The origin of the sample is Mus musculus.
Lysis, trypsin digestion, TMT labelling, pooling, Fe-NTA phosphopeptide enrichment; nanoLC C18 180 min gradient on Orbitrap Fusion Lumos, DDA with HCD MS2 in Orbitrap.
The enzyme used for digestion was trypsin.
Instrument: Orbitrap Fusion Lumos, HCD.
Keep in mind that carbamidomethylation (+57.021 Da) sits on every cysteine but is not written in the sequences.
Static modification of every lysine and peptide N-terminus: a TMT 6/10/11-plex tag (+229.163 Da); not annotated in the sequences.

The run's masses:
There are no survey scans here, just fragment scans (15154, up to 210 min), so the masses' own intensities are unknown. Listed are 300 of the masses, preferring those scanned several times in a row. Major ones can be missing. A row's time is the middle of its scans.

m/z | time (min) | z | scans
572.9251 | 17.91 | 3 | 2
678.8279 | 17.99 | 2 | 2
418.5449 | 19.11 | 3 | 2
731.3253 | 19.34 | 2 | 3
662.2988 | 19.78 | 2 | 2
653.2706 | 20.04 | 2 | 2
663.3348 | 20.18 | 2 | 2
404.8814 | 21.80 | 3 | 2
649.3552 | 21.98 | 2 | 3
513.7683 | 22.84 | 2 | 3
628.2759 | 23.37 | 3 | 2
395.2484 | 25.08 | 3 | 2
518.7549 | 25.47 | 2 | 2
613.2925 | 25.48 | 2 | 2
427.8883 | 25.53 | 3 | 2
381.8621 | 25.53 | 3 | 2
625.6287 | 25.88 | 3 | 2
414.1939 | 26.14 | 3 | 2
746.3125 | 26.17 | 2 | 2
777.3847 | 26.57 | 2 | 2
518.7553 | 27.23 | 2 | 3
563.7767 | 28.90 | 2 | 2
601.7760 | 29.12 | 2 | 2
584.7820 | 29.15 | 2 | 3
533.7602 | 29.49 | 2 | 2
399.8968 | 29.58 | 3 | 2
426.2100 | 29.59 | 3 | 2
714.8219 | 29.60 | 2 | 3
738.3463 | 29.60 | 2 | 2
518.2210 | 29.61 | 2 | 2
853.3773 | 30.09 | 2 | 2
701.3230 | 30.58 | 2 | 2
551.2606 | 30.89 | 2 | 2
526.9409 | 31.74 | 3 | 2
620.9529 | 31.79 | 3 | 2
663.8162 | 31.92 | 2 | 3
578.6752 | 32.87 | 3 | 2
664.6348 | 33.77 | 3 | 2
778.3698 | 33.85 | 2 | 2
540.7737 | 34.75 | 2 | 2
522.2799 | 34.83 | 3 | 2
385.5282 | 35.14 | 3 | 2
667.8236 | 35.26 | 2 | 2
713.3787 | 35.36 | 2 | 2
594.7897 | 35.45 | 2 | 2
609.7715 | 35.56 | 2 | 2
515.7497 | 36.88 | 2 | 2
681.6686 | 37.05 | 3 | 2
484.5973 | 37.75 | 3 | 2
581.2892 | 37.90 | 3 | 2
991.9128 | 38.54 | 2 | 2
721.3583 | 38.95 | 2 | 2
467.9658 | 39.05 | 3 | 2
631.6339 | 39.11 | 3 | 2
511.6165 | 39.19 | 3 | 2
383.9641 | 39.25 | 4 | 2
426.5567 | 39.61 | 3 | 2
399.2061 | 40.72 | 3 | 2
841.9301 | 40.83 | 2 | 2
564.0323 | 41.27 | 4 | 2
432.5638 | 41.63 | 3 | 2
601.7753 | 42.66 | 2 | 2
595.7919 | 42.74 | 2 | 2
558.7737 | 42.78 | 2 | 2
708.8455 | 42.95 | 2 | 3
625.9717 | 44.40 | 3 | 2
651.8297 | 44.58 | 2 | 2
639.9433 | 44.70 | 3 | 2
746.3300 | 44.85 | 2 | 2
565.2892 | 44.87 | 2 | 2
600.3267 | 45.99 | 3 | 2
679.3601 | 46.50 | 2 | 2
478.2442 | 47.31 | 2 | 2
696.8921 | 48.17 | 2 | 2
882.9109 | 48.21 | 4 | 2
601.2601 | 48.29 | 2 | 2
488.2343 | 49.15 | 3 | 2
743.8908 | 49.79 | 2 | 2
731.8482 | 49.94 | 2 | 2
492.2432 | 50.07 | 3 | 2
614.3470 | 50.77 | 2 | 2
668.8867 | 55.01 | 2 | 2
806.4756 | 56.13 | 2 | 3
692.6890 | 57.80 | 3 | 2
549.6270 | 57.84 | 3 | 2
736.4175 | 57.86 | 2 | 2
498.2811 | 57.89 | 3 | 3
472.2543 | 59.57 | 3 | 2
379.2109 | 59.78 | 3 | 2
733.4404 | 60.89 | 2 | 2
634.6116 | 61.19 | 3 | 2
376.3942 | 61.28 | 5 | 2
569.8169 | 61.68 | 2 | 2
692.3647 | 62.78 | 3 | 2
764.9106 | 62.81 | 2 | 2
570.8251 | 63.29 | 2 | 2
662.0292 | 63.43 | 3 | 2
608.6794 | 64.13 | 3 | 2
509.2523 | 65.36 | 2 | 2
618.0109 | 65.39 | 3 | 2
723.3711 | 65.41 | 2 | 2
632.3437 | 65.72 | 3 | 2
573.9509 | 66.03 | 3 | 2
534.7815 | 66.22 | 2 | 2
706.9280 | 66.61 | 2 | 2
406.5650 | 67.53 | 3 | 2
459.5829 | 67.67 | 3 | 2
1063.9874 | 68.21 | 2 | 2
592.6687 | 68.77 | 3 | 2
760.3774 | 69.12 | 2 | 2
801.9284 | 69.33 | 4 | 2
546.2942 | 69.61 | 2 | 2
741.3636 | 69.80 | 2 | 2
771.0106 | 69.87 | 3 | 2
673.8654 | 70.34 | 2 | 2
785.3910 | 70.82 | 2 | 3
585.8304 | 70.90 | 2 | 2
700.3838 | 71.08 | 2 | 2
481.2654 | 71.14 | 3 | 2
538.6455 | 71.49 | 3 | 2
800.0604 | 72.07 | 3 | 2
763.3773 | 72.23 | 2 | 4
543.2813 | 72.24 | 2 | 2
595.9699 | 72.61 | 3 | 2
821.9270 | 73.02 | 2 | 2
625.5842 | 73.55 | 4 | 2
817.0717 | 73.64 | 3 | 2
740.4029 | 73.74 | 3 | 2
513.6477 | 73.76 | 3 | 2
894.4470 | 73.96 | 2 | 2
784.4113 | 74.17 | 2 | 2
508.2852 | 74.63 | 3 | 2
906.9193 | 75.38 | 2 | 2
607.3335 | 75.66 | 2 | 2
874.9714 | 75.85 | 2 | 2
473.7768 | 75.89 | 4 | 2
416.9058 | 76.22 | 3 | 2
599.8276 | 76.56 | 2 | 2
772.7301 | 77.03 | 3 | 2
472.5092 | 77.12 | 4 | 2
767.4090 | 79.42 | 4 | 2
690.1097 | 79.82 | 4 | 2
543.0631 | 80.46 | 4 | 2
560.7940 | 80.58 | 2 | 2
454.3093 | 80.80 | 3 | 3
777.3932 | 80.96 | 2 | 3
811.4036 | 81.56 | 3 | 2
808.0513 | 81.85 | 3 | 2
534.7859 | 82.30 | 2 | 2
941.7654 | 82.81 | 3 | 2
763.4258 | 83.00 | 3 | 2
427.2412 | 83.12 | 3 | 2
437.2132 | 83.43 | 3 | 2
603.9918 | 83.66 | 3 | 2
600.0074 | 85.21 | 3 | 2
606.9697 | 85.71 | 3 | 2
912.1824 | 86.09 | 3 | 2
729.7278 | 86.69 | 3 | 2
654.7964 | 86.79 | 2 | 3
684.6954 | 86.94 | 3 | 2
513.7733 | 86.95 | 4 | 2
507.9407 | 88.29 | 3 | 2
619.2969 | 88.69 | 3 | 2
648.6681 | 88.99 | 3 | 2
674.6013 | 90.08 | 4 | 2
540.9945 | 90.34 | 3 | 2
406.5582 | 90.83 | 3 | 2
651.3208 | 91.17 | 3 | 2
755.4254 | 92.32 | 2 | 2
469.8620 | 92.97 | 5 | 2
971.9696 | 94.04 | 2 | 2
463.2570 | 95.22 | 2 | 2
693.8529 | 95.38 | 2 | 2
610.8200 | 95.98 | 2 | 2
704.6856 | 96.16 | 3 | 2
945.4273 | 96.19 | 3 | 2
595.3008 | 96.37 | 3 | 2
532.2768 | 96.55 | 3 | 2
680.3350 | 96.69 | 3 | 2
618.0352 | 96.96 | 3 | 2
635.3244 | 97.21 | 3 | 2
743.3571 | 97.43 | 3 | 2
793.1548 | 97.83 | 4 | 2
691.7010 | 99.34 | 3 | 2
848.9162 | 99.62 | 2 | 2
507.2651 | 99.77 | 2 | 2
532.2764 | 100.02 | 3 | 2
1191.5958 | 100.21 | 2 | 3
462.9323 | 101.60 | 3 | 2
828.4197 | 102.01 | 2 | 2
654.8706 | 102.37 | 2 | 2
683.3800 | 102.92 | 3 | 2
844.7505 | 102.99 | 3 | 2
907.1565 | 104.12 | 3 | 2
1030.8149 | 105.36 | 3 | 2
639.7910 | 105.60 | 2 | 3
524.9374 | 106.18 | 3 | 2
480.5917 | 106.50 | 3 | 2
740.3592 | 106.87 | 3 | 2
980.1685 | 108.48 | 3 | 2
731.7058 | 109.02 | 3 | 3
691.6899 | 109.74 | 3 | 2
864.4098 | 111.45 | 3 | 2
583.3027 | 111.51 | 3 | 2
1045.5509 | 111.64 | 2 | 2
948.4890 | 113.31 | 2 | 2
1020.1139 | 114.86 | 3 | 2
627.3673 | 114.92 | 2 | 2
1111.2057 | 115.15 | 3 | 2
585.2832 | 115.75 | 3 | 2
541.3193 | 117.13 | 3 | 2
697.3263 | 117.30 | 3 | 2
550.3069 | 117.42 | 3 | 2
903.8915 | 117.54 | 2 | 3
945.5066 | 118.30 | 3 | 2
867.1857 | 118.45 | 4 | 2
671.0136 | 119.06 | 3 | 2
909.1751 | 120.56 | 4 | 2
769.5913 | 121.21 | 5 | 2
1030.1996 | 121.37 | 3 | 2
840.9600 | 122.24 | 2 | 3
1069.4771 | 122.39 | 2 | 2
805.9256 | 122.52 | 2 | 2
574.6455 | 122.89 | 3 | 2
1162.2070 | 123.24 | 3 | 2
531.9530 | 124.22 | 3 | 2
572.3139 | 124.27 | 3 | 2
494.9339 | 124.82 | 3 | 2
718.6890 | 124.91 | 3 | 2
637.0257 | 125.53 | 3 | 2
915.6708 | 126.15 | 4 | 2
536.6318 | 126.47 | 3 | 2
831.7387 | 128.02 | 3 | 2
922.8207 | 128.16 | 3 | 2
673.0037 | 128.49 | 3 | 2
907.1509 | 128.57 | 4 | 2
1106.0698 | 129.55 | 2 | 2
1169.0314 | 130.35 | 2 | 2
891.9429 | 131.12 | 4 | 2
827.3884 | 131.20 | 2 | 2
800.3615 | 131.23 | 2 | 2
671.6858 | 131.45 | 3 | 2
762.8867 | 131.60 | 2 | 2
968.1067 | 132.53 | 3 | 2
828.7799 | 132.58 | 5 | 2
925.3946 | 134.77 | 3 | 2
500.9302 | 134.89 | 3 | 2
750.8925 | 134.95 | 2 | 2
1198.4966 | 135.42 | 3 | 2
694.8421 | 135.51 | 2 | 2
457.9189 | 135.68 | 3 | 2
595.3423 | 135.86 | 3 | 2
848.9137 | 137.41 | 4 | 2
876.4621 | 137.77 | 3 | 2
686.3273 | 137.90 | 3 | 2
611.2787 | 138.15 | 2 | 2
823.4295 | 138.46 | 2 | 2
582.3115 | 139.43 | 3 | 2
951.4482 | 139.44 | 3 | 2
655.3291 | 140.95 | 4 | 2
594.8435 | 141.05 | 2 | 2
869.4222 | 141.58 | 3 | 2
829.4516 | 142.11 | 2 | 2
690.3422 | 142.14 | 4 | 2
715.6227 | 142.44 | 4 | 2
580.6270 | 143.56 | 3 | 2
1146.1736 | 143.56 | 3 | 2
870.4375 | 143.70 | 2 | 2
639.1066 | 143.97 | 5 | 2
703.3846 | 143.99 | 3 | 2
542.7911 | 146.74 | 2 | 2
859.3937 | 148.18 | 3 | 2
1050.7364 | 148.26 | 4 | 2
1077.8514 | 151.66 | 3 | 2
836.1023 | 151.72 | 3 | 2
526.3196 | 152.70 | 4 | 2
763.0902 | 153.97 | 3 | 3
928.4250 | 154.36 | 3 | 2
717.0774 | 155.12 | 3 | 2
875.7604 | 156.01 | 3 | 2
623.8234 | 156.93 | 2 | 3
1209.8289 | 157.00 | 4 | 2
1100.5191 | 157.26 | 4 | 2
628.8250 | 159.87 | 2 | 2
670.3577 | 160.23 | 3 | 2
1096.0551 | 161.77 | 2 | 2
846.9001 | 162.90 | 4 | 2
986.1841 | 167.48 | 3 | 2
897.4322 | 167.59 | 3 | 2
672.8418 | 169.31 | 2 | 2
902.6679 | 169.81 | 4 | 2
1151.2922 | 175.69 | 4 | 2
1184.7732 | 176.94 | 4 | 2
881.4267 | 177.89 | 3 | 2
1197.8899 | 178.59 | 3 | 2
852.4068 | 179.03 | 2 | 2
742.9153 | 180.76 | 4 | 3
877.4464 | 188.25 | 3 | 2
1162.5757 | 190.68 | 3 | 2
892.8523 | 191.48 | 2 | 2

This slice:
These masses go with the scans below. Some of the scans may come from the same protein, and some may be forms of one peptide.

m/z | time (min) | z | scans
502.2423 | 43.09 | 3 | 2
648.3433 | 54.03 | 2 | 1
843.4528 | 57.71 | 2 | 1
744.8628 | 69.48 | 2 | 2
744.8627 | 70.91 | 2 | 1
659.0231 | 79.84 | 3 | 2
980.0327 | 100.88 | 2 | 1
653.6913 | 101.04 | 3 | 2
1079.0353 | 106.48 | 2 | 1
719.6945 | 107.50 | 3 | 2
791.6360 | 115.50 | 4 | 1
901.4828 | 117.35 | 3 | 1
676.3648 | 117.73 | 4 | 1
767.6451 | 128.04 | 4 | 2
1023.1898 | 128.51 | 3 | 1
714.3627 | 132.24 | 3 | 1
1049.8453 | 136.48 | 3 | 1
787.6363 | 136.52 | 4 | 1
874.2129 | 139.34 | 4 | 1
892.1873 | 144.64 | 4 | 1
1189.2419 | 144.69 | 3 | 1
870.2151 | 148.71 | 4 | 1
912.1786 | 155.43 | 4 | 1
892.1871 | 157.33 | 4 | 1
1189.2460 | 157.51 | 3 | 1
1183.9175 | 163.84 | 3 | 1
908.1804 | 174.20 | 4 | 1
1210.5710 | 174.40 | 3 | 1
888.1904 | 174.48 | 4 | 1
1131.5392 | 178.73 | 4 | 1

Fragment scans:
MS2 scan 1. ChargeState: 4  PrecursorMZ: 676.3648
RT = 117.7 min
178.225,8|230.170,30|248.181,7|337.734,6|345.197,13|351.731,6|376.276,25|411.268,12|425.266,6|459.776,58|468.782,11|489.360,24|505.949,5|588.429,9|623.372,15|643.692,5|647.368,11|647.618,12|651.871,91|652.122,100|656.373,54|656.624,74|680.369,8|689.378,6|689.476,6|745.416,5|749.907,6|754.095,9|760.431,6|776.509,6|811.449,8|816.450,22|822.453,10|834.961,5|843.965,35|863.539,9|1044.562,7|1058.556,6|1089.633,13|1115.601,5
Peak assignments: 376.276 (y1), 489.360 (y2), 588.429 (y3), 689.476 (y4), 776.509 (y5), 863.539 (y6), 1089.633 (y8), 623.372 (y9 2+), 843.965 (y13 2+), 345.197 (b1), 351.731 (b2 2+), 425.266 (b3 2+), 834.961 (y13-H2O 2+), 459.776 (b4-H3PO4 2+), 680.369 (b8-H3PO4 2+), 1058.556 (b15-H3PO4 2+), 651.871 (parent-H3PO4 4+), 230.170 (cleaved tag), 652.122 (parent-H3PO4 4+ M+1)
Top hit: DKFS(ph)PTQDRPESSTVLK (95%)

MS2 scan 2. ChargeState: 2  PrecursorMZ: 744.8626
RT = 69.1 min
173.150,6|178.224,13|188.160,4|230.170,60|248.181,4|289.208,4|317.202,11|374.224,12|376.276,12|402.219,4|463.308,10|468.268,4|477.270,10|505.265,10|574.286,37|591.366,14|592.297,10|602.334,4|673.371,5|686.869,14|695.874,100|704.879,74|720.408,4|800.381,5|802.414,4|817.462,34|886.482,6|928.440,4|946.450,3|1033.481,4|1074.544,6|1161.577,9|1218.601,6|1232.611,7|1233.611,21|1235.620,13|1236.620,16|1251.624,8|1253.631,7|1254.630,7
Peak assignments: 376.276 (y1), 463.308 (y2), 591.366 (y3), 720.408 (y4), 817.462 (y5), 317.202 (b1), 374.224 (b2), 505.265 (b3), 886.482 (y6-H3PO4), 1074.544 (y8-H3PO4), 574.286 (b4-H3PO4), 800.381 (b6-H3PO4), 928.440 (b7-H3PO4), 289.208 (a1), 477.270 (a3), 695.874 (parent-H3PO4 2+), 230.170 (cleaved tag)
Top hit: SGMS(ph)PEQSK (99%)

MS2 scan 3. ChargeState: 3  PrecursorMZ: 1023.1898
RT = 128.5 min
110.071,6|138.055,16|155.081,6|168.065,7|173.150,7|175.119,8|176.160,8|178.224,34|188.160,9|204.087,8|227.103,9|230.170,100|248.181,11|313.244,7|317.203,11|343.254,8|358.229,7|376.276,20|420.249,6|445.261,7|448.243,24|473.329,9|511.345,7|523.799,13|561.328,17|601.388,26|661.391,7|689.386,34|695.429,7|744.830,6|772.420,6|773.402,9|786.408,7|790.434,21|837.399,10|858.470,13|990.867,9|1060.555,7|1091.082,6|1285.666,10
Peak assignments: 376.276 (y1), 601.388 (y3), 858.470 (y5), 317.203 (b1), 448.243 (b2), 561.328 (b3), 689.386 (b4), 790.434 (b5), 772.420 (b5-H2O), 773.402 (b5-NH3), 420.249 (a2), 661.391 (a4), 230.170 (cleaved tag)
Top hit: SMLQTPPDQNLSGSKS(ph)PCPQK (65%); or SMLQTPPDQNLS(ph)GSKSPCPQK (10%); or SMLQTPPDQNLSGS(ph)KSPCPQK (10%)

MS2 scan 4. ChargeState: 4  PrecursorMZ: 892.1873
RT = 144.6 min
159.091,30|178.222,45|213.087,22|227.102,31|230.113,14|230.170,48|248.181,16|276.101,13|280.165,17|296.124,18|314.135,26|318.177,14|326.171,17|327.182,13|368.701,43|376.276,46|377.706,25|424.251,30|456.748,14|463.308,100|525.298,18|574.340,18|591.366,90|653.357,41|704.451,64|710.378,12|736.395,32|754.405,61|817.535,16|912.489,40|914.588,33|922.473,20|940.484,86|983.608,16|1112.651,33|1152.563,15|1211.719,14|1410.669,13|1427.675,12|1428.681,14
Peak assignments: 376.276 (y1), 463.308 (y2), 591.366 (y3), 704.451 (y4), 817.535 (y5), 914.588 (y6), 424.251 (b2), 525.298 (b3), 653.357 (b4), 327.182 (b4 2+), 754.405 (b5), 377.706 (b5 2+), 940.484 (b6), 1152.563 (b8), 1427.675 (b11), 574.340 (y3-NH3), 983.608 (y7-H3PO4), 1112.651 (y8-H3PO4), 1211.719 (y9-H3PO4), 710.378 (y10-H2O 2+), 318.177 (b4-H2O 2+), 736.395 (b5-H2O), 368.701 (b5-H2O 2+), 922.473 (b6-H2O), 912.489 (a6), 213.087 (internal-PD), 227.102 (internal-PE), 230.113 (internal-TQ), 276.101 (internal-M(ox)Q), 296.124 (internal-PDT-H2O), 314.135 (internal-PDT), 326.171 (internal-PEV), 159.091 (W immonium), 230.170 (cleaved tag), 1428.681 (b11 M+1)
Top hit: GHTQTWPDTSSPEVM(ox)QTQVES(ph)PLLQSK (99%)

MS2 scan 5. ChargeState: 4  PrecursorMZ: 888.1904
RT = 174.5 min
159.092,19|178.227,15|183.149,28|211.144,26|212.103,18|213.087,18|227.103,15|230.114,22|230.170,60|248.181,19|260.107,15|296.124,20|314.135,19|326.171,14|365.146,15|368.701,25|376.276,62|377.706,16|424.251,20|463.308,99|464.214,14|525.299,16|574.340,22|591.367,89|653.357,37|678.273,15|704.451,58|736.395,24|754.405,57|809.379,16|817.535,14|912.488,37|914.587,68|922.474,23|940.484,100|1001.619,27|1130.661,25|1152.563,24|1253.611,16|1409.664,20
Relative to scan 4, the neutral mass is about 15.99 Da lighter. Recurring here: scan 4's b6, b8, y1, y2, y3, y4, y5 and y6.
Peak assignments: 376.276 (y1), 463.308 (y2), 591.367 (y3), 704.451 (y4), 817.535 (y5), 914.587 (y6), 1001.619 (y7), 1130.661 (y8), 424.251 (b2), 525.299 (b3), 653.357 (b4), 754.405 (b5), 377.706 (b5 2+), 940.484 (b6), 1152.563 (b8), 1253.611 (b9), 574.340 (y3-NH3), 736.395 (b5-H2O), 368.701 (b5-H2O 2+), 922.474 (b6-H2O), 1409.664 (b11-H3PO4), 912.488 (a6), 183.149 (internal-PL-CO), 211.144 (internal-PL), 212.103 (internal-TQ-H2O), 213.087 (internal-PD), 227.103 (internal-PE), 230.114 (internal-TQ), 260.107 (internal-MQ), 296.124 (internal-PDT-H2O), 314.135 (internal-PDT), 326.171 (internal-PEV), 159.092 (W immonium), 230.170 (cleaved tag)
Top hit: GHTQTWPDTSS(ph)PEVMQTQVESPLLQSK (65%); or GHTQTWPDTS(ph)SPEVMQTQVESPLLQSK (25%); or GHTQTWPDTSSPEVMQT(ph)QVESPLLQSK (5%)

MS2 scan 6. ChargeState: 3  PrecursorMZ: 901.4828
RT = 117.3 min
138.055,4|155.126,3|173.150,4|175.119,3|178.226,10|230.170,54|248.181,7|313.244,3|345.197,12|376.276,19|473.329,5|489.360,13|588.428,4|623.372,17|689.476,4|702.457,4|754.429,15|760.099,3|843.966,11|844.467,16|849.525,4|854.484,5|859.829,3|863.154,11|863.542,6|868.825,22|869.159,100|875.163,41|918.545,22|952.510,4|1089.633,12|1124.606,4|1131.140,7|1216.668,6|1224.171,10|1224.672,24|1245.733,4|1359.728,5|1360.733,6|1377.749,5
The same neutral mass as scan 1, at another charge and at about the same time. Recurring here: scan 1's y1, y2, y3, y4, y6, y8, y9 2+ and y13 2+.
Peak assignments: 376.276 (y1), 489.360 (y2), 588.428 (y3), 689.476 (y4), 863.542 (y6), 1089.633 (y8), 1245.733 (y9), 623.372 (y9 2+), 843.966 (y13 2+), 345.197 (b1), 702.457 (b2), 849.525 (b3), 918.545 (b4-H3PO4), 1359.728 (b8-H3PO4), 868.825 (parent-H3PO4 3+), 230.170 (cleaved tag), 844.467 (y13 2+ M+1), 1360.733 (b8-H3PO4 M+1)
Top hit: DKFS(ph)PTQDRPESSTVLK (99%)

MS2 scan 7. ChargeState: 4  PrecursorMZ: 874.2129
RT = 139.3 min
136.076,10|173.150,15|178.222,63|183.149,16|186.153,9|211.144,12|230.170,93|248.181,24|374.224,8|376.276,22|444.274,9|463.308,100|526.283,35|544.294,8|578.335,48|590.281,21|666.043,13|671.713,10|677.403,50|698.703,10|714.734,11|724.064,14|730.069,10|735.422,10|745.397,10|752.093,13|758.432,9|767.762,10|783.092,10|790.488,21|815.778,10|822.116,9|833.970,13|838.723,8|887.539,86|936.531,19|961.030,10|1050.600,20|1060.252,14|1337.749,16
Relative to scan 2, this peptide measures about 2005.11 Da heavier. Shared peaks include scan 2's b2, y1 and y2.
Peak assignments: 376.276 (y1), 463.308 (y2), 578.335 (y3), 677.403 (y4), 790.488 (y5), 887.539 (y6), 444.274 (y6 2+), 1050.600 (y7), 1337.749 (y10), 374.224 (b2), 590.281 (b4-H3PO4), 745.397 (b10-H3PO4 2+), 183.149 (internal-PL-CO), 211.144 (internal-PL), 136.076 (Y immonium), 230.170 (cleaved tag)
Top hit: SGM(ox)S(ph)PEQSKTKPDSSIYPLVDSK (90%)

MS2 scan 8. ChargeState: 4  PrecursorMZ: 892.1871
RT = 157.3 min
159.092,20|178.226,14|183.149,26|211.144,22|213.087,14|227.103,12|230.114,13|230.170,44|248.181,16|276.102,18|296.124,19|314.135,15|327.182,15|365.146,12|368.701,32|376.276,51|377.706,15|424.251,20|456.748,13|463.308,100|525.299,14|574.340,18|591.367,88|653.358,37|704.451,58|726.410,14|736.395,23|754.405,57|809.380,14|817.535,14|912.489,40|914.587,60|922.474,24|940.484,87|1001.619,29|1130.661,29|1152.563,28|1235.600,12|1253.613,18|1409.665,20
The same precursor as scan 4, but 13 min later. A modification may sit on another residue here, which would move the fragments between the two sites. The peaks in common include that scan's b6, b8, y1, y2, y3, y4, y5 and y6.
Peak assignments: 376.276 (y1), 463.308 (y2), 591.367 (y3), 704.451 (y4), 817.535 (y5), 914.587 (y6), 1001.619 (y7), 1130.661 (y8), 424.251 (b2), 525.299 (b3), 653.358 (b4), 327.182 (b4 2+), 754.405 (b5), 377.706 (b5 2+), 940.484 (b6), 1152.563 (b8), 1253.613 (b9), 574.340 (y3-NH3), 736.395 (b5-H2O), 368.701 (b5-H2O 2+), 922.474 (b6-H2O), 1235.600 (b9-H2O), 1409.665 (b11-H3PO4), 726.410 (a5), 912.489 (a6), 183.149 (internal-PL-CO), 211.144 (internal-PL), 213.087 (internal-PD), 227.103 (internal-PE), 230.114 (internal-TQ), 276.102 (internal-M(ox)Q), 296.124 (internal-PDT-H2O), 314.135 (internal-PDT), 159.092 (W immonium), 230.170 (cleaved tag)
Top hit: GHTQTWPDTSS(ph)PEVM(ox)QTQVESPLLQSK (70%); or GHTQTWPDTS(ph)SPEVM(ox)QTQVESPLLQSK (20%)

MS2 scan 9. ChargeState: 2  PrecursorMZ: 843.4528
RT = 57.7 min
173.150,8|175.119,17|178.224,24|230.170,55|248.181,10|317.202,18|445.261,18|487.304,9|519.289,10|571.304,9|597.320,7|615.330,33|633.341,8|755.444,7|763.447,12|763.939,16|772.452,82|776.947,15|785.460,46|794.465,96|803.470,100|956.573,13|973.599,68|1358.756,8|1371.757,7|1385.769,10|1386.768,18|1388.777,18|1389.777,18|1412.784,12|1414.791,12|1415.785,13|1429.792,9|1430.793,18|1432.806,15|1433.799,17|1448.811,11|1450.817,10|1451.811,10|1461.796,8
Peak assignments: 175.119 (y1), 519.289 (y5), 973.599 (y7), 487.304 (y7 2+), 317.202 (b1), 445.261 (b2), 956.573 (y7-NH3), 615.330 (b4-H3PO4), 794.465 (parent-H3PO4 2+), 230.170 (cleaved tag)
Top hit: SQTS(ph)PKGSLSR (95%)

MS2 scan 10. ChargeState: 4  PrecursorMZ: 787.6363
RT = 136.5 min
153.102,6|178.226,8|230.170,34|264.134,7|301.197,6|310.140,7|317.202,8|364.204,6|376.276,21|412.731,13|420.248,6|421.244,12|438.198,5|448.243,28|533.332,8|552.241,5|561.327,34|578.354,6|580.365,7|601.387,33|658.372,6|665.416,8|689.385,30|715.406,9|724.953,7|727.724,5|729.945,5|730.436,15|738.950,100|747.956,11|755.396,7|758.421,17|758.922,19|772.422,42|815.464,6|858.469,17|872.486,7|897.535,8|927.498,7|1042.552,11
Peak assignments: 376.276 (y1), 601.387 (y3), 301.197 (y3 2+), 858.469 (y5), 317.202 (b1), 448.243 (b2), 561.327 (b3), 689.385 (b4), 927.498 (y6-H3PO4), 758.421 (y10-H3PO4 2+), 772.422 (b5-H3PO4), 420.248 (a2), 533.332 (a3), 310.140 (internal-PPD), 438.198 (internal-PPDQ), 552.241 (internal-PPDQN), 230.170 (cleaved tag), 758.922 (y10-H3PO4 2+ M+1)
Top hit: SMLQT(ph)PPDQNLSGSKS(ph)PCPQK (90%)

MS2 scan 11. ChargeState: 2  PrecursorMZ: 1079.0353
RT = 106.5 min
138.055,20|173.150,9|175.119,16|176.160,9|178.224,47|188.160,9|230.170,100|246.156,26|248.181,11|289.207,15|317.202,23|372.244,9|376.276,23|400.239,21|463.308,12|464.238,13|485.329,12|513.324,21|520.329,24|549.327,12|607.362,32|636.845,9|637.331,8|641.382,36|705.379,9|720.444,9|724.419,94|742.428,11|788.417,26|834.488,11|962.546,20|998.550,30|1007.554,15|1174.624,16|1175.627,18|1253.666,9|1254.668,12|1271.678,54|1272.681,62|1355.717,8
Peak assignments: 376.276 (y1), 463.308 (y2), 520.329 (y3), 607.362 (y4), 720.444 (y5), 834.488 (y6), 962.546 (y7), 1174.624 (y9), 1271.678 (y10), 317.202 (b1), 464.238 (b2), 705.379 (b4), 1253.666 (y10-H2O), 400.239 (b2-CH4SO), 513.324 (b3-CH4SO), 641.382 (b4-CH4SO), 788.417 (b5-H3PO4), 289.207 (a1), 549.327 (a3), 230.170 (cleaved tag), 1175.627 (y9 M+1), 1254.668 (y10-H2O M+1), 1272.681 (y10 M+1)
Top hit: SM(ox)LQT(ph)PPDQNLSGSK (99%)

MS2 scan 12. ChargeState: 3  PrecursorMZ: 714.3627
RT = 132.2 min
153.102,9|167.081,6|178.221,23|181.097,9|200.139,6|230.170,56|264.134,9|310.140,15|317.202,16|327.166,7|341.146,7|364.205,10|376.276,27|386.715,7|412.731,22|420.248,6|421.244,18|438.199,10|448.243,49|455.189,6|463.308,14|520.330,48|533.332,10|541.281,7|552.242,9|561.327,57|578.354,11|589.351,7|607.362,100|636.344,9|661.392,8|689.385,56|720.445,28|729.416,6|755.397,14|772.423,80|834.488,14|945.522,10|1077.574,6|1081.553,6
Against scan 11, this peptide measures about 15.99 Da lighter. Shared peaks include that scan's b1, y1, y2, y3, y4, y5 and y6. Moved by the same mass: that scan's b2 to 448.243, b4 to 689.385.
Peak assignments: 376.276 (y1), 463.308 (y2), 520.330 (y3), 607.362 (y4), 720.445 (y5), 834.488 (y6), 1077.574 (y8), 636.344 (y10 2+), 317.202 (b1), 448.243 (b2), 561.327 (b3), 689.385 (b4), 589.351 (y4-H2O), 945.522 (y7-NH3), 772.423 (b5-H3PO4), 1081.553 (b8-H3PO4), 420.248 (a2), 533.332 (a3), 661.392 (a4), 310.140 (internal-PPD), 341.146 (internal-PDQ), 438.199 (internal-PPDQ), 455.189 (internal-PDQN), 552.242 (internal-PPDQN), 230.170 (cleaved tag)
Top hit: SMLQT(ph)PPDQNLSGSK (99%)

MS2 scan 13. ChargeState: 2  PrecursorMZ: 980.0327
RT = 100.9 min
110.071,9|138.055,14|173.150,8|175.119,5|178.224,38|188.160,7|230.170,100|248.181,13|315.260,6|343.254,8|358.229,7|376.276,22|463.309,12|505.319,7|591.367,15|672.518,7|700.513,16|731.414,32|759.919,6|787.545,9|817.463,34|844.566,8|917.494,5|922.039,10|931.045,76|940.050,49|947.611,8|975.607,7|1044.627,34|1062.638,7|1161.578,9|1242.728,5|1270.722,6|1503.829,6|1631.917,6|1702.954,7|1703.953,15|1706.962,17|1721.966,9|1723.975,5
Against scan 2, the neutral mass is about 470.34 Da heavier. The peaks in common include that scan's y1, y2, y3 and y5. Moved by the same mass: scan 2's b1 to 787.545 (b3 here), b2 to 844.566 (b4 here), b3 to 975.607 (b5 here).
Peak assignments: 376.276 (y1), 463.309 (y2), 591.367 (y3), 817.463 (y5), 343.254 (b1), 700.513 (b2), 787.545 (b3), 844.566 (b4), 975.607 (b5), 1161.578 (y9-H3PO4), 759.919 (y10-H3PO4 2+), 1044.627 (b6-H3PO4), 1270.722 (b8-H3PO4), 315.260 (a1), 672.518 (a2), 947.611 (a5), 931.045 (parent-H3PO4 2+), 230.170 (cleaved tag)
Top hit: LKSGMS(ph)PEQSK (99%)

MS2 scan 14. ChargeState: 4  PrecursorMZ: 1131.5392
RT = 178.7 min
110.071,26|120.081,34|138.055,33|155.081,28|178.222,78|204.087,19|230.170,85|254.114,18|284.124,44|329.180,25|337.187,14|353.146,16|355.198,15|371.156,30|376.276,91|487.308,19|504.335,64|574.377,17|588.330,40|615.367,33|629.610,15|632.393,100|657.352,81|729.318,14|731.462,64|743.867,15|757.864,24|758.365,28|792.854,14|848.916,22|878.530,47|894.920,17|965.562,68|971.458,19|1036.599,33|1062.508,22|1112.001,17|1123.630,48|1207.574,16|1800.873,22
Peak assignments: 376.276 (y1), 504.335 (y2), 632.393 (y3), 731.462 (y4), 878.530 (y5), 965.562 (y6), 1036.599 (y7), 1123.630 (y8), 1800.873 (y14), 588.330 (b3), 487.308 (y2-NH3), 615.367 (y3-NH3), 657.352 (b4-H3PO4), 329.180 (b4-H3PO4 2+), 729.318 (b12-H2O 2+), 757.864 (b13-H3PO4 2+), 971.458 (b17-H3PO4 2+), 155.081 (internal-PG), 284.124 (internal-PGE), 355.198 (internal-PGVT), 371.156 (internal-PGES), 110.071 (H immonium), 120.081 (F immonium), 230.170 (cleaved tag), 758.365 (b13-H3PO4 2+ M+1)
Top hit: SRDS(ph)PTGSSGSFHLCPGVTPSSIVPGESCFSASFVQQK (80%)

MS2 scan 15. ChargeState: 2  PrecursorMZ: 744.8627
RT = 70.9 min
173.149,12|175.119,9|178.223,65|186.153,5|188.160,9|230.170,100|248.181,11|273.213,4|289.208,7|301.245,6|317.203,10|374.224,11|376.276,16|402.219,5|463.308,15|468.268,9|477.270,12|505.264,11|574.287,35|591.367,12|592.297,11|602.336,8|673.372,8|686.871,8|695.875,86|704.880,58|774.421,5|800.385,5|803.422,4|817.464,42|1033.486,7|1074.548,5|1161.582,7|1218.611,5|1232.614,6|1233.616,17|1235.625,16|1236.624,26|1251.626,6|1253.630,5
The same precursor as scan 2, but 2 min later. The peaks in common include scan 2's b1, b2, b3, y1, y2, y3 and y5.
Peak assignments: 376.276 (y1), 463.308 (y2), 591.367 (y3), 817.464 (y5), 317.203 (b1), 374.224 (b2), 505.264 (b3), 1074.548 (y8-H3PO4), 574.287 (b4-H3PO4), 800.385 (b6-H3PO4), 289.208 (a1), 477.270 (a3), 695.875 (parent-H3PO4 2+), 230.170 (cleaved tag)
Top hit: SGMS(ph)PEQSK (99%)

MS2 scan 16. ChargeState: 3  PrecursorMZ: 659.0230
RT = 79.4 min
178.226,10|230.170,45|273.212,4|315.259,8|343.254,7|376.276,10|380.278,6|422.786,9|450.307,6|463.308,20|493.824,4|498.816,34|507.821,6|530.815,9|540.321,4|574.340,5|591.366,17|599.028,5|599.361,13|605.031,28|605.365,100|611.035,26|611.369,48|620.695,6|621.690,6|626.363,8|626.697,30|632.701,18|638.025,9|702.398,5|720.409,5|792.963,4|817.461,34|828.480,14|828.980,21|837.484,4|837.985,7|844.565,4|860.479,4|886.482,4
Against scan 13, the neutral mass is about 16.00 Da heavier. The peaks in common include that scan's b1, b4, y1, y2, y3 and y5.
Peak assignments: 376.276 (y1), 463.308 (y2), 591.366 (y3), 720.409 (y4), 817.461 (y5), 343.254 (b1), 844.565 (b4), 422.786 (b4 2+), 574.340 (y3-NH3), 702.398 (y4-H2O), 886.482 (y6-H3PO4), 530.815 (b6-H3PO4 2+), 315.259 (a1), 626.363 (parent-H3PO4 3+), 230.170 (cleaved tag)
Top hit: LKSGM(ox)S(ph)PEQSK (99%)

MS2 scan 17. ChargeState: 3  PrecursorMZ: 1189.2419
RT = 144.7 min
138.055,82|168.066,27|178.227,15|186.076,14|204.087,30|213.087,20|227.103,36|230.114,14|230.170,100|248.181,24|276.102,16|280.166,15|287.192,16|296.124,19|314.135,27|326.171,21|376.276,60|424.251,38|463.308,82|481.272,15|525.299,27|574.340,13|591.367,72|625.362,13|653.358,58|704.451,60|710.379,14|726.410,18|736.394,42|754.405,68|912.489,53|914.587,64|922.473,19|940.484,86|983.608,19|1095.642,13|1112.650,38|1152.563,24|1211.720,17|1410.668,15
Same neutral mass as scan 4, at another charge and at about the same time. Recurring here: that scan's b5, b6, b8, y1, y2, y3, y4 and y6.
Peak assignments: 376.276 (y1), 463.308 (y2), 591.367 (y3), 704.451 (y4), 914.587 (y6), 287.192 (b1), 424.251 (b2), 525.299 (b3), 653.358 (b4), 754.405 (b5), 940.484 (b6), 1152.563 (b8), 574.340 (y3-NH3), 983.608 (y7-H3PO4), 1112.650 (y8-H3PO4), 1211.720 (y9-H3PO4), 710.379 (y10-H2O 2+), 736.394 (b5-H2O), 922.473 (b6-H2O), 625.362 (a4), 726.410 (a5), 912.489 (a6), 213.087 (internal-PD), 227.103 (internal-PE), 230.114 (internal-TQ), 276.102 (internal-M(ox)Q), 296.124 (internal-PDT-H2O), 314.135 (internal-PDT), 326.171 (internal-PEV), 230.170 (cleaved tag)
Top hit: GHTQTWPDTSSPEVM(ox)QTQVES(ph)PLLQSK (99%)

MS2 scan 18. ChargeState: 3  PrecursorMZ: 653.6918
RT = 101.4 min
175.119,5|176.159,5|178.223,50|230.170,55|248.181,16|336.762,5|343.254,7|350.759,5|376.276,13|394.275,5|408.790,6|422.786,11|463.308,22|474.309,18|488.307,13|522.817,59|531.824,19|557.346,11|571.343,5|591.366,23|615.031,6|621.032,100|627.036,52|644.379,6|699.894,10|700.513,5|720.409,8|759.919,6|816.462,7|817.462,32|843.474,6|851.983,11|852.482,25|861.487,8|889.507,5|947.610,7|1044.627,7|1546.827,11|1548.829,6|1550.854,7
Same neutral mass as scan 13, at another charge. Shared peaks include scan 13's b1, b2, y1, y2, y3 and y5.
Peak assignments: 376.276 (y1), 463.308 (y2), 591.366 (y3), 720.409 (y4), 817.462 (y5), 343.254 (b1), 700.513 (b2), 350.759 (b2 2+), 394.275 (b3 2+), 422.786 (b4 2+), 488.307 (b5 2+), 759.919 (y10-H3PO4 2+), 1044.627 (b6-H3PO4), 522.817 (b6-H3PO4 2+), 571.343 (b7-H3PO4 2+), 699.894 (b9-H3PO4 2+), 621.032 (parent-H3PO4 3+), 230.170 (cleaved tag)
Top hit: LKSGMS(ph)PEQSK (99%)

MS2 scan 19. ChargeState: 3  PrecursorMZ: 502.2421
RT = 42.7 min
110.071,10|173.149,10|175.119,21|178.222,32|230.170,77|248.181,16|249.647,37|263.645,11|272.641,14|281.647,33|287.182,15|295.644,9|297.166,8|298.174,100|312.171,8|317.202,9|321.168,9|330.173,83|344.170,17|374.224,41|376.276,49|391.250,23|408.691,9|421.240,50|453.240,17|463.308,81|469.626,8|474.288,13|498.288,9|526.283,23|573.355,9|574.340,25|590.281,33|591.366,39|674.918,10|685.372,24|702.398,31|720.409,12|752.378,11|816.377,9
Relative to scan 15, this peptide measures about 15.99 Da heavier. The peaks in common include scan 15's b1, b2, y1, y2 and y3.
Peak assignments: 376.276 (y1), 463.308 (y2), 591.366 (y3), 720.409 (y4), 317.202 (b1), 374.224 (b2), 573.355 (y3-H2O), 574.340 (y3-NH3), 287.182 (y3-H2O 2+), 702.398 (y4-H2O), 590.281 (b4-H3PO4), 816.377 (b6-H3PO4), 230.170 (cleaved tag)
Top hit: SGM(ox)S(ph)PEQSK (99%)

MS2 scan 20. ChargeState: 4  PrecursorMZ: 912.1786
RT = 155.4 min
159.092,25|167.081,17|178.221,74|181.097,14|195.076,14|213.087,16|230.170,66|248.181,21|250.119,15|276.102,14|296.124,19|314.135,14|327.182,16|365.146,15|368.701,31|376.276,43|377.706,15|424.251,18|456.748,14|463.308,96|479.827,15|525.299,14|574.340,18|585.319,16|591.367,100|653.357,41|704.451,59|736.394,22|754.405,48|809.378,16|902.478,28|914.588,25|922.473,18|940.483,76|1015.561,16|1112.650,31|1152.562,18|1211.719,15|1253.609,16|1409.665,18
Compared with scan 4, this peptide measures about 79.97 Da heavier. Recurring here: that scan's b5 2+, b6, b8, y1, y2, y3, y4 and y6.
Peak assignments: 376.276 (y1), 463.308 (y2), 591.367 (y3), 704.451 (y4), 914.588 (y6), 424.251 (b2), 525.299 (b3), 653.357 (b4), 327.182 (b4 2+), 754.405 (b5), 377.706 (b5 2+), 940.483 (b6), 1152.562 (b8), 1253.609 (b9), 574.340 (y3-NH3), 1112.650 (y8-H3PO4), 1211.719 (y9-H3PO4), 736.394 (b5-H2O), 368.701 (b5-H2O 2+), 922.473 (b6-H2O), 1409.665 (b11-H3PO4), 213.087 (internal-PD), 276.102 (internal-M(ox)Q), 296.124 (internal-PDT-H2O), 314.135 (internal-PDT), 159.092 (W immonium), 230.170 (cleaved tag)
Top hit: GHTQTWPDTSS(ph)PEVM(ox)QTQVES(ph)PLLQSK (70%); or GHTQTWPDTS(ph)SPEVM(ox)QTQVES(ph)PLLQSK (25%)

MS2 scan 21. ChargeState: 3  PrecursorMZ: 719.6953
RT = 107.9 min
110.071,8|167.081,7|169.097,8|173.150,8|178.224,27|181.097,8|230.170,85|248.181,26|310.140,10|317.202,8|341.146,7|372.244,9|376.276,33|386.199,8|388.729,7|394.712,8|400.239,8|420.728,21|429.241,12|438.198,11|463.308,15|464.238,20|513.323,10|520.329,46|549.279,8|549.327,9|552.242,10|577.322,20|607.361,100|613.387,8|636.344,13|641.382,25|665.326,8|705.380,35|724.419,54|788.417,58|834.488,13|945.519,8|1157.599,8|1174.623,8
The same neutral mass as scan 11, at another charge. Recurring here: that scan's b2, b4, y1, y2, y3, y4, y6 and y9.
Peak assignments: 376.276 (y1), 463.308 (y2), 520.329 (y3), 607.361 (y4), 834.488 (y6), 1174.623 (y9), 636.344 (y10 2+), 317.202 (b1), 464.238 (b2), 577.322 (b3), 705.380 (b4), 945.519 (y7-NH3), 1157.599 (y9-NH3), 400.239 (b2-CH4SO), 513.323 (b3-CH4SO), 641.382 (b4-CH4SO), 788.417 (b5-H3PO4), 549.327 (a3), 310.140 (internal-PPD), 341.146 (internal-PDQ), 438.198 (internal-PPDQ), 552.242 (internal-PPDQN), 665.326 (internal-PPDQNL), 230.170 (cleaved tag)
Top hit: SM(ox)LQT(ph)PPDQNLSGSK (99%)

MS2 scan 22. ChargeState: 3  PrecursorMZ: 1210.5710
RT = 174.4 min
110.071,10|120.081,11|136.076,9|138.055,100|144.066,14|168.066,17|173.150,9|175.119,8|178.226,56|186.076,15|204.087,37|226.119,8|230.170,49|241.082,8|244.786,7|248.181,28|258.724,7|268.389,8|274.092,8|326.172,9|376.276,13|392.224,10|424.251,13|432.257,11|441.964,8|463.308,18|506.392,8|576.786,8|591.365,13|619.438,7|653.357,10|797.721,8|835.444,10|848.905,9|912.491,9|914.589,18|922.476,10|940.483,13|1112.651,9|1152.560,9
Relative to scan 4, this peptide measures about 63.97 Da heavier. Shared peaks include scan 4's b2, b4, b6, b8, y1, y2, y3 and y6.
Peak assignments: 376.276 (y1), 463.308 (y2), 591.365 (y3), 914.589 (y6), 424.251 (b2), 653.357 (b4), 940.483 (b6), 1152.560 (b8), 576.786 (b8 2+), 1112.651 (y8-H3PO4), 922.476 (b6-H2O), 912.491 (a6), 326.172 (internal-PEV), 110.071 (H immonium), 230.170 (cleaved tag)
Top hit: GHTQTWPDTSS(ph)PEVMQTQVES(ph)PLLQSK (55%); or GHTQTWPDTS(ph)SPEVMQTQVES(ph)PLLQSK (15%); or GHTQTWPDT(ph)SSPEVMQTQVES(ph)PLLQSK (5%); or GHTQTWPDTSSPEVMQT(ph)QVES(ph)PLLQSK (5%)

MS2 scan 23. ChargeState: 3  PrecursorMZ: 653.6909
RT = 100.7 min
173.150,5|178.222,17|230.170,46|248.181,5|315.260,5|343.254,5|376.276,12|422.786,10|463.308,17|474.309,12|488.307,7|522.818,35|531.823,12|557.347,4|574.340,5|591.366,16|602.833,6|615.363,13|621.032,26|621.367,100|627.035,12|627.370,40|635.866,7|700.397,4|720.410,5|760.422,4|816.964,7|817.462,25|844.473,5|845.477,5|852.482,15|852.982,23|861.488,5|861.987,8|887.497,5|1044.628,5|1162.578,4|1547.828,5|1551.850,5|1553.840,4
The same neutral mass as scan 13, in a different charge state and at about the same time. Shared peaks include that scan's b1, y1, y2, y3 and y5.
Peak assignments: 376.276 (y1), 463.308 (y2), 591.366 (y3), 720.410 (y4), 817.462 (y5), 343.254 (b1), 422.786 (b4 2+), 488.307 (b5 2+), 574.340 (y3-NH3), 1044.628 (b6-H3PO4), 522.818 (b6-H3PO4 2+), 635.866 (b8-H3PO4 2+), 315.260 (a1), 621.032 (parent-H3PO4 3+), 230.170 (cleaved tag)
Top hit: LKSGMS(ph)PEQSK (99%)

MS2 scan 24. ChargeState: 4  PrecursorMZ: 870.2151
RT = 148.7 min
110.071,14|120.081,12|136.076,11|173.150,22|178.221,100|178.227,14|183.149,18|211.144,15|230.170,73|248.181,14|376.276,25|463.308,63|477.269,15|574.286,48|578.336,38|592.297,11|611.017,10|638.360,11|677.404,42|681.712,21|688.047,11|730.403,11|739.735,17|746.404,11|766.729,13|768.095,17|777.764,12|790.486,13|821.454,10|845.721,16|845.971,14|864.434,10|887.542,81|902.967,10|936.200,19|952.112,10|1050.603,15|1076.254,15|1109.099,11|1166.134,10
Peak assignments: 376.276 (y1), 463.308 (y2), 578.336 (y3), 677.404 (y4), 790.486 (y5), 887.542 (y6), 1050.603 (y7), 592.297 (b4), 746.404 (b10 2+), 864.434 (b17 3+), 574.286 (b4-H2O), 1109.099 (b15-H3PO4 2+), 477.269 (a3), 845.721 (parent-H3PO4 4+), 183.149 (internal-PL-CO), 211.144 (internal-PL), 136.076 (Y immonium), 230.170 (cleaved tag), 845.971 (parent-H3PO4 4+ M+1)
Top hit: SGMSPEQSKTKPDS(ph)SIYPLVDSK (25%); or SGMSPEQSKTKPDSS(ph)IYPLVDSK (20%); or SGMSPEQS(ph)KTKPDSSIYPLVDSK (15%); or SGMS(ph)PEQSKTKPDSSIYPLVDSK (15%)

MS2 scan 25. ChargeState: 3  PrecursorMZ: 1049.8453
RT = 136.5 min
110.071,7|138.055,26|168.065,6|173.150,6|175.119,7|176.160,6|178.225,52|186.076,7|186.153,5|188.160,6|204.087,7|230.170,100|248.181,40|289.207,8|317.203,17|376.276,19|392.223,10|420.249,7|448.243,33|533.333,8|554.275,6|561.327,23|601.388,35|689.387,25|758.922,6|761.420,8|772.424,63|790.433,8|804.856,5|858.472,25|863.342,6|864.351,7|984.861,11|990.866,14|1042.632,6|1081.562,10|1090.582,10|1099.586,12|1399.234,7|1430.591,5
Peak assignments: 376.276 (y1), 601.388 (y3), 761.420 (y4), 858.472 (y5), 317.203 (b1), 448.243 (b2), 561.327 (b3), 689.387 (b4), 790.433 (b5), 772.424 (b5-H2O), 1081.562 (b8-H2O), 289.207 (a1), 420.249 (a2), 533.333 (a3), 230.170 (cleaved tag)
Top hit: SMLQTPPDQNLS(ph)GSKS(ph)PCPQK (35%); or SMLQTPPDQNLSGS(ph)KS(ph)PCPQK (25%); or SMLQT(ph)PPDQNLSGSKS(ph)PCPQK (20%); or SMLQTPPDQNLS(ph)GS(ph)KSPCPQK (5%)

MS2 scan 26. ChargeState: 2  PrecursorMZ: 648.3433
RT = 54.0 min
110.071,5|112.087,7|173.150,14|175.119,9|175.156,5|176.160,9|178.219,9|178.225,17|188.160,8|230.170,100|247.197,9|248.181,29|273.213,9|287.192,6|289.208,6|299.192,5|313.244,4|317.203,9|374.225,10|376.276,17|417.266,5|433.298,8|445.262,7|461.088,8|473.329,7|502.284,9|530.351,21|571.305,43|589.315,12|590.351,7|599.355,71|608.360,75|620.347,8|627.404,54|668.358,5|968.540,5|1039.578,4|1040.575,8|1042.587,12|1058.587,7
Peak assignments: 376.276 (y1), 433.298 (y2), 530.351 (y3), 627.404 (y4), 317.203 (b1), 374.225 (b2), 445.262 (b3), 502.284 (b4), 571.305 (b5-H3PO4), 668.358 (b6-H3PO4), 289.208 (a1), 417.266 (a3), 599.355 (parent-H3PO4 2+), 230.170 (cleaved tag)
Top hit: SGAGS(ph)PPGK (99%)

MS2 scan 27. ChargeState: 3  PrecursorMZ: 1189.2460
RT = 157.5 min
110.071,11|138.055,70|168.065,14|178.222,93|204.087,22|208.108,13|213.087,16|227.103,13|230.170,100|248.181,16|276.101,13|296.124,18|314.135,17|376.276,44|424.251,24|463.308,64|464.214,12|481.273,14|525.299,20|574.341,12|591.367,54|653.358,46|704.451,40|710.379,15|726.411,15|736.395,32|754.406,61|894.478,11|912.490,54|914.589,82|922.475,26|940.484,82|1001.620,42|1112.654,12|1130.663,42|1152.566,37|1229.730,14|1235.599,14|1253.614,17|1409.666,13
Same neutral mass as scan 4, at another charge, but 13 min later. A modification may sit on another residue here, which would move the fragments between the two sites. Shared peaks include that scan's b5, b6, b8, y1, y2, y3, y4 and y6.
Peak assignments: 376.276 (y1), 463.308 (y2), 591.367 (y3), 704.451 (y4), 914.589 (y6), 1001.620 (y7), 1130.663 (y8), 1229.730 (y9), 424.251 (b2), 525.299 (b3), 653.358 (b4), 754.406 (b5), 940.484 (b6), 1152.566 (b8), 1253.614 (b9), 574.341 (y3-NH3), 1112.654 (y8-H2O), 736.395 (b5-H2O), 922.475 (b6-H2O), 1235.599 (b9-H2O), 1409.666 (b11-H3PO4), 726.411 (a5), 912.490 (a6), 213.087 (internal-PD), 227.103 (internal-PE), 276.101 (internal-M(ox)Q), 296.124 (internal-PDT-H2O), 314.135 (internal-PDT), 110.071 (H immonium), 230.170 (cleaved tag)
Top hit: GHTQTWPDTSS(ph)PEVM(ox)QTQVESPLLQSK (75%); or GHTQTWPDTS(ph)SPEVM(ox)QTQVESPLLQSK (15%); or GHTQTWPDTSSPEVM(ox)QT(ph)QVESPLLQSK (5%)

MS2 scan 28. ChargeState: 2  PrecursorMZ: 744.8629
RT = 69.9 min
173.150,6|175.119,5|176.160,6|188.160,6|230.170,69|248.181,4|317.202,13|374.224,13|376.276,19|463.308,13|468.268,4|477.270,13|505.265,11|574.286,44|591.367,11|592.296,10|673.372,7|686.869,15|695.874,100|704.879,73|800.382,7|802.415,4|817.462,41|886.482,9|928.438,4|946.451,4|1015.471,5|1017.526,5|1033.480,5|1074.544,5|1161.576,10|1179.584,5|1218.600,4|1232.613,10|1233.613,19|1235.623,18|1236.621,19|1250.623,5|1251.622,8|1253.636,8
The same precursor as scan 15. Recurring here: that scan's b1, b2, b3, y1, y2, y3 and y5.
Peak assignments: 376.276 (y1), 463.308 (y2), 591.367 (y3), 817.462 (y5), 317.202 (b1), 374.224 (b2), 505.265 (b3), 886.482 (y6-H3PO4), 1017.526 (y7-H3PO4), 1074.544 (y8-H3PO4), 574.286 (b4-H3PO4), 800.382 (b6-H3PO4), 928.438 (b7-H3PO4), 1015.471 (b8-H3PO4), 477.270 (a3), 695.874 (parent-H3PO4 2+), 230.170 (cleaved tag)
Top hit: SGMS(ph)PEQSK (99%)

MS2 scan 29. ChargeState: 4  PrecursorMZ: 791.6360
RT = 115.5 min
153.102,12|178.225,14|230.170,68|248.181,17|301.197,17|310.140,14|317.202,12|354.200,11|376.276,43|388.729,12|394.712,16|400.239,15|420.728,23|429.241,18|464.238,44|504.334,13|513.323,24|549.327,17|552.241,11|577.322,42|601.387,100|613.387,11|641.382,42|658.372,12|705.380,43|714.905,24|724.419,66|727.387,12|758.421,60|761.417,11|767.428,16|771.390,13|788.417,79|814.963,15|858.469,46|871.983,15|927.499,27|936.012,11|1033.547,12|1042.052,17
Compared with scan 10, this peptide measures about 16.00 Da heavier. The peaks in common include that scan's b1, y1, y3, y3 2+ and y5. Shifted by that mass: scan 10's b2 to 464.238, b3 to 577.322, b4 to 705.380.
Peak assignments: 376.276 (y1), 504.334 (y2), 601.387 (y3), 301.197 (y3 2+), 761.417 (y4), 858.469 (y5), 317.202 (b1), 464.238 (b2), 577.322 (b3), 705.380 (b4), 927.499 (y6-H3PO4), 714.905 (y9-H3PO4 2+), 758.421 (y10-H3PO4 2+), 814.963 (y11-H3PO4 2+), 871.983 (y12-H3PO4 2+), 936.012 (y13-H3PO4 2+), 1042.052 (y15-H3PO4 2+), 400.239 (b2-CH4SO), 513.323 (b3-CH4SO), 641.382 (b4-CH4SO), 788.417 (b5-H3PO4), 549.327 (a3), 310.140 (internal-PPD), 552.241 (internal-PPDQN), 230.170 (cleaved tag)
Top hit: SM(ox)LQT(ph)PPDQNLSGSKS(ph)PCPQK (95%)

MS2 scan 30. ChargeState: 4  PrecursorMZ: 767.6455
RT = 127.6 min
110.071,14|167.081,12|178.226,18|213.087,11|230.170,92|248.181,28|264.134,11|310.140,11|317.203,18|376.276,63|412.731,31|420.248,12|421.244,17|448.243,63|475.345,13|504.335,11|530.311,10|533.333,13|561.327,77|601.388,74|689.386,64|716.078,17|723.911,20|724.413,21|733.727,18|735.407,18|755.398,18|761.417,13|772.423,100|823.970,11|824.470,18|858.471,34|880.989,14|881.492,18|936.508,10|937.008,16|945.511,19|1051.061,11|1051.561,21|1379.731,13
Compared with scan 10, this peptide measures about 79.96 Da lighter. Recurring here: scan 10's b1, b2, b3, b4, y1, y3 and y5.
Peak assignments: 376.276 (y1), 504.335 (y2), 601.388 (y3), 761.417 (y4), 858.471 (y5), 945.511 (y6), 723.911 (y9 2+), 823.970 (y11 2+), 880.989 (y12 2+), 1051.061 (y15 2+), 317.203 (b1), 448.243 (b2), 561.327 (b3), 689.386 (b4), 936.508 (y13-NH3 2+), 772.423 (b5-H3PO4), 420.248 (a2), 533.333 (a3), 213.087 (internal-PD), 310.140 (internal-PPD), 230.170 (cleaved tag), 724.413 (y9 2+ M+1), 824.470 (y11 2+ M+1), 881.492 (y12 2+ M+1), 937.008 (y13-NH3 2+ M+1), 1051.561 (y15 2+ M+1)
Top hit: SMLQT(ph)PPDQNLSGSKSPCPQK (99%)

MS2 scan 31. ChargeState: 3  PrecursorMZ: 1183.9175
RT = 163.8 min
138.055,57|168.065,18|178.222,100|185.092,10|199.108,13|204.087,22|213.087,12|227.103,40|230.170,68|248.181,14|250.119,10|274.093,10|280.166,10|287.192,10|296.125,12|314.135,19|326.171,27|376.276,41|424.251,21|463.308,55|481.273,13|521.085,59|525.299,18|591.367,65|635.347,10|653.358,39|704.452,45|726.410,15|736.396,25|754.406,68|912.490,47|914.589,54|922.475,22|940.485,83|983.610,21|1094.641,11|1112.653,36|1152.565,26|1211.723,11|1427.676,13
Against scan 17, the neutral mass is about 15.97 Da lighter. Recurring here: that scan's b5, b6, b8, y1, y2, y3, y4 and y6.
Peak assignments: 376.276 (y1), 463.308 (y2), 591.367 (y3), 704.452 (y4), 914.589 (y6), 287.192 (b1), 424.251 (b2), 525.299 (b3), 653.358 (b4), 754.406 (b5), 940.485 (b6), 1152.565 (b8), 1427.676 (b11), 983.610 (y7-H3PO4), 1112.653 (y8-H3PO4), 1211.723 (y9-H3PO4), 635.347 (b4-H2O), 736.396 (b5-H2O), 922.475 (b6-H2O), 726.410 (a5), 912.490 (a6), 185.092 (internal-SP), 199.108 (internal-PE-CO), 213.087 (internal-PD), 227.103 (internal-PE), 296.125 (internal-PDT-H2O), 314.135 (internal-PDT), 326.171 (internal-PEV), 230.170 (cleaved tag)
Top hit: GHTQTWPDTSSPEVMQTQVES(ph)PLLQSK (99%)

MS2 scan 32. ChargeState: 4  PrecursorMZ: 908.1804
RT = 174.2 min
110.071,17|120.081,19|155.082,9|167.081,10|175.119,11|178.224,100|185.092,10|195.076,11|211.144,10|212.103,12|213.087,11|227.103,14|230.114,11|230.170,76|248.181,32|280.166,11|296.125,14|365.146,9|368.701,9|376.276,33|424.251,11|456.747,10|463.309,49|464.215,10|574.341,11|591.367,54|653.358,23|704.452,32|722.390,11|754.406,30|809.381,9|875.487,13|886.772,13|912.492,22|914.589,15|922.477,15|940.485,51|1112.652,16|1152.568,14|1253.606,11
Relative to scan 31, this peptide measures about 79.96 Da heavier. Recurring here: scan 31's b5, b6, b8, y1, y2, y3, y4 and y6.
Peak assignments: 376.276 (y1), 463.309 (y2), 591.367 (y3), 704.452 (y4), 914.589 (y6), 424.251 (b2), 653.358 (b4), 754.406 (b5), 940.485 (b6), 1152.568 (b8), 1253.606 (b9), 574.341 (y3-NH3), 1112.652 (y8-H3PO4), 368.701 (b5-H2O 2+), 922.477 (b6-H2O), 912.492 (a6), 185.092 (internal-PD-CO), 211.144 (internal-PL), 212.103 (internal-TQ-H2O), 213.087 (internal-PD), 227.103 (internal-PE), 230.114 (internal-TQ), 110.071 (H immonium), 230.170 (cleaved tag)
Top hit: GHTQTWPDTSS(ph)PEVMQTQVES(ph)PLLQSK (60%); or GHTQTWPDTS(ph)SPEVMQTQVES(ph)PLLQSK (15%); or GHTQTWPDTS(ph)S(ph)PEVMQTQVESPLLQSK (5%)

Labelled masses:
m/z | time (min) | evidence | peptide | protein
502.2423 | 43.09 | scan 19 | SGM(ox)S(ph)PEQSK | Srrm2
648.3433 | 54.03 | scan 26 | SGAGS(ph)PPGK | Srrm2
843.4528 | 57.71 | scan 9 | SQTS(ph)PKGSLSR | Srrm2
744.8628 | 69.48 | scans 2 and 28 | SGMS(ph)PEQSK | Srrm2
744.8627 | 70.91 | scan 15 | SGMS(ph)PEQSK | Srrm2
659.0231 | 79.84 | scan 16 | LKSGM(ox)S(ph)PEQSK | Srrm2
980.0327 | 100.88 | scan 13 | LKSGMS(ph)PEQSK | Srrm2
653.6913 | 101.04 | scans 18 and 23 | LKSGMS(ph)PEQSK | Srrm2
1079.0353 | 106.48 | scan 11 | SM(ox)LQT(ph)PPDQNLSGSK | Srrm2
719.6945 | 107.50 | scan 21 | SM(ox)LQT(ph)PPDQNLSGSK | Srrm2
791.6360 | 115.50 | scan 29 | SM(ox)LQT(ph)PPDQNLSGSKS(ph)PCPQK | Srrm2
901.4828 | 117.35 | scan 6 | DKFS(ph)PTQDRPESSTVLK | Srrm2
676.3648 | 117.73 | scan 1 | DKFS(ph)PTQDRPESSTVLK | Srrm2
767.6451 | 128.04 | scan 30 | SMLQT(ph)PPDQNLSGSKSPCPQK | Srrm2
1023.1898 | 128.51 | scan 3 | SMLQTPPDQNLSGSKS(ph)PCPQK (site uncertain) | Srrm2
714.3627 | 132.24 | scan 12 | SMLQT(ph)PPDQNLSGSK | Srrm2
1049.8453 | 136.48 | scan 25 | SMLQTPPDQNLS(ph)GSKS(ph)PCPQK (site uncertain) | Srrm2
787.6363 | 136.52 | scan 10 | SMLQT(ph)PPDQNLSGSKS(ph)PCPQK | Srrm2
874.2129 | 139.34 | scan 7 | SGM(ox)S(ph)PEQSKTKPDSSIYPLVDSK | Srrm2
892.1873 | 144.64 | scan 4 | GHTQTWPDTSSPEVM(ox)QTQVES(ph)PLLQSK | Srrm2
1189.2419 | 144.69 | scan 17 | GHTQTWPDTSSPEVM(ox)QTQVES(ph)PLLQSK | Srrm2
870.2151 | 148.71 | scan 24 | SGMSPEQSKTKPDS(ph)SIYPLVDSK (only a guess) | Srrm2, if the peptide is right
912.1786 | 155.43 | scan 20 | GHTQTWPDTSS(ph)PEVM(ox)QTQVES(ph)PLLQSK (site uncertain) | Srrm2
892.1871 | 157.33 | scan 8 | GHTQTWPDTSS(ph)PEVM(ox)QTQVESPLLQSK (site uncertain) | Srrm2
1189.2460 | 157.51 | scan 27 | GHTQTWPDTSS(ph)PEVM(ox)QTQVESPLLQSK (site uncertain) | Srrm2
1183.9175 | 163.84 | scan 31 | GHTQTWPDTSSPEVMQTQVES(ph)PLLQSK | Srrm2
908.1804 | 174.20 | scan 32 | GHTQTWPDTSS(ph)PEVMQTQVES(ph)PLLQSK (uncertain) | Srrm2, if the peptide is right
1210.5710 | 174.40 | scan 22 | GHTQTWPDTSS(ph)PEVMQTQVES(ph)PLLQSK (site uncertain) | Srrm2
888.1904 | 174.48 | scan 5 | GHTQTWPDTSS(ph)PEVMQTQVESPLLQSK (site uncertain) | Srrm2
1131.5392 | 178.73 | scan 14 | SRDS(ph)PTGSSGSFHLCPGVTPSSIVPGESCFSASFVQQK (uncertain) | Srrm2, if the peptide is right

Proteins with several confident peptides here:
- Scans 1, 2, 3, 4, 5, 6, 7, 8, 9, 10, 11, 12, 13, 15, 16, 17, 18, 19, 20, 21, 22, 23, 25, 26, 27, 28, 29, 30 and 31: 9 peptides of Serine/arginine repetitive matrix protein 2 (Srrm2, Q8BTI8). These scans cover residues 969-989, 1028-1065, 1092-1116, 1148-1164 and 1175-1183 of its 2703 residues. Scans 14, 24 and 32 may belong here too.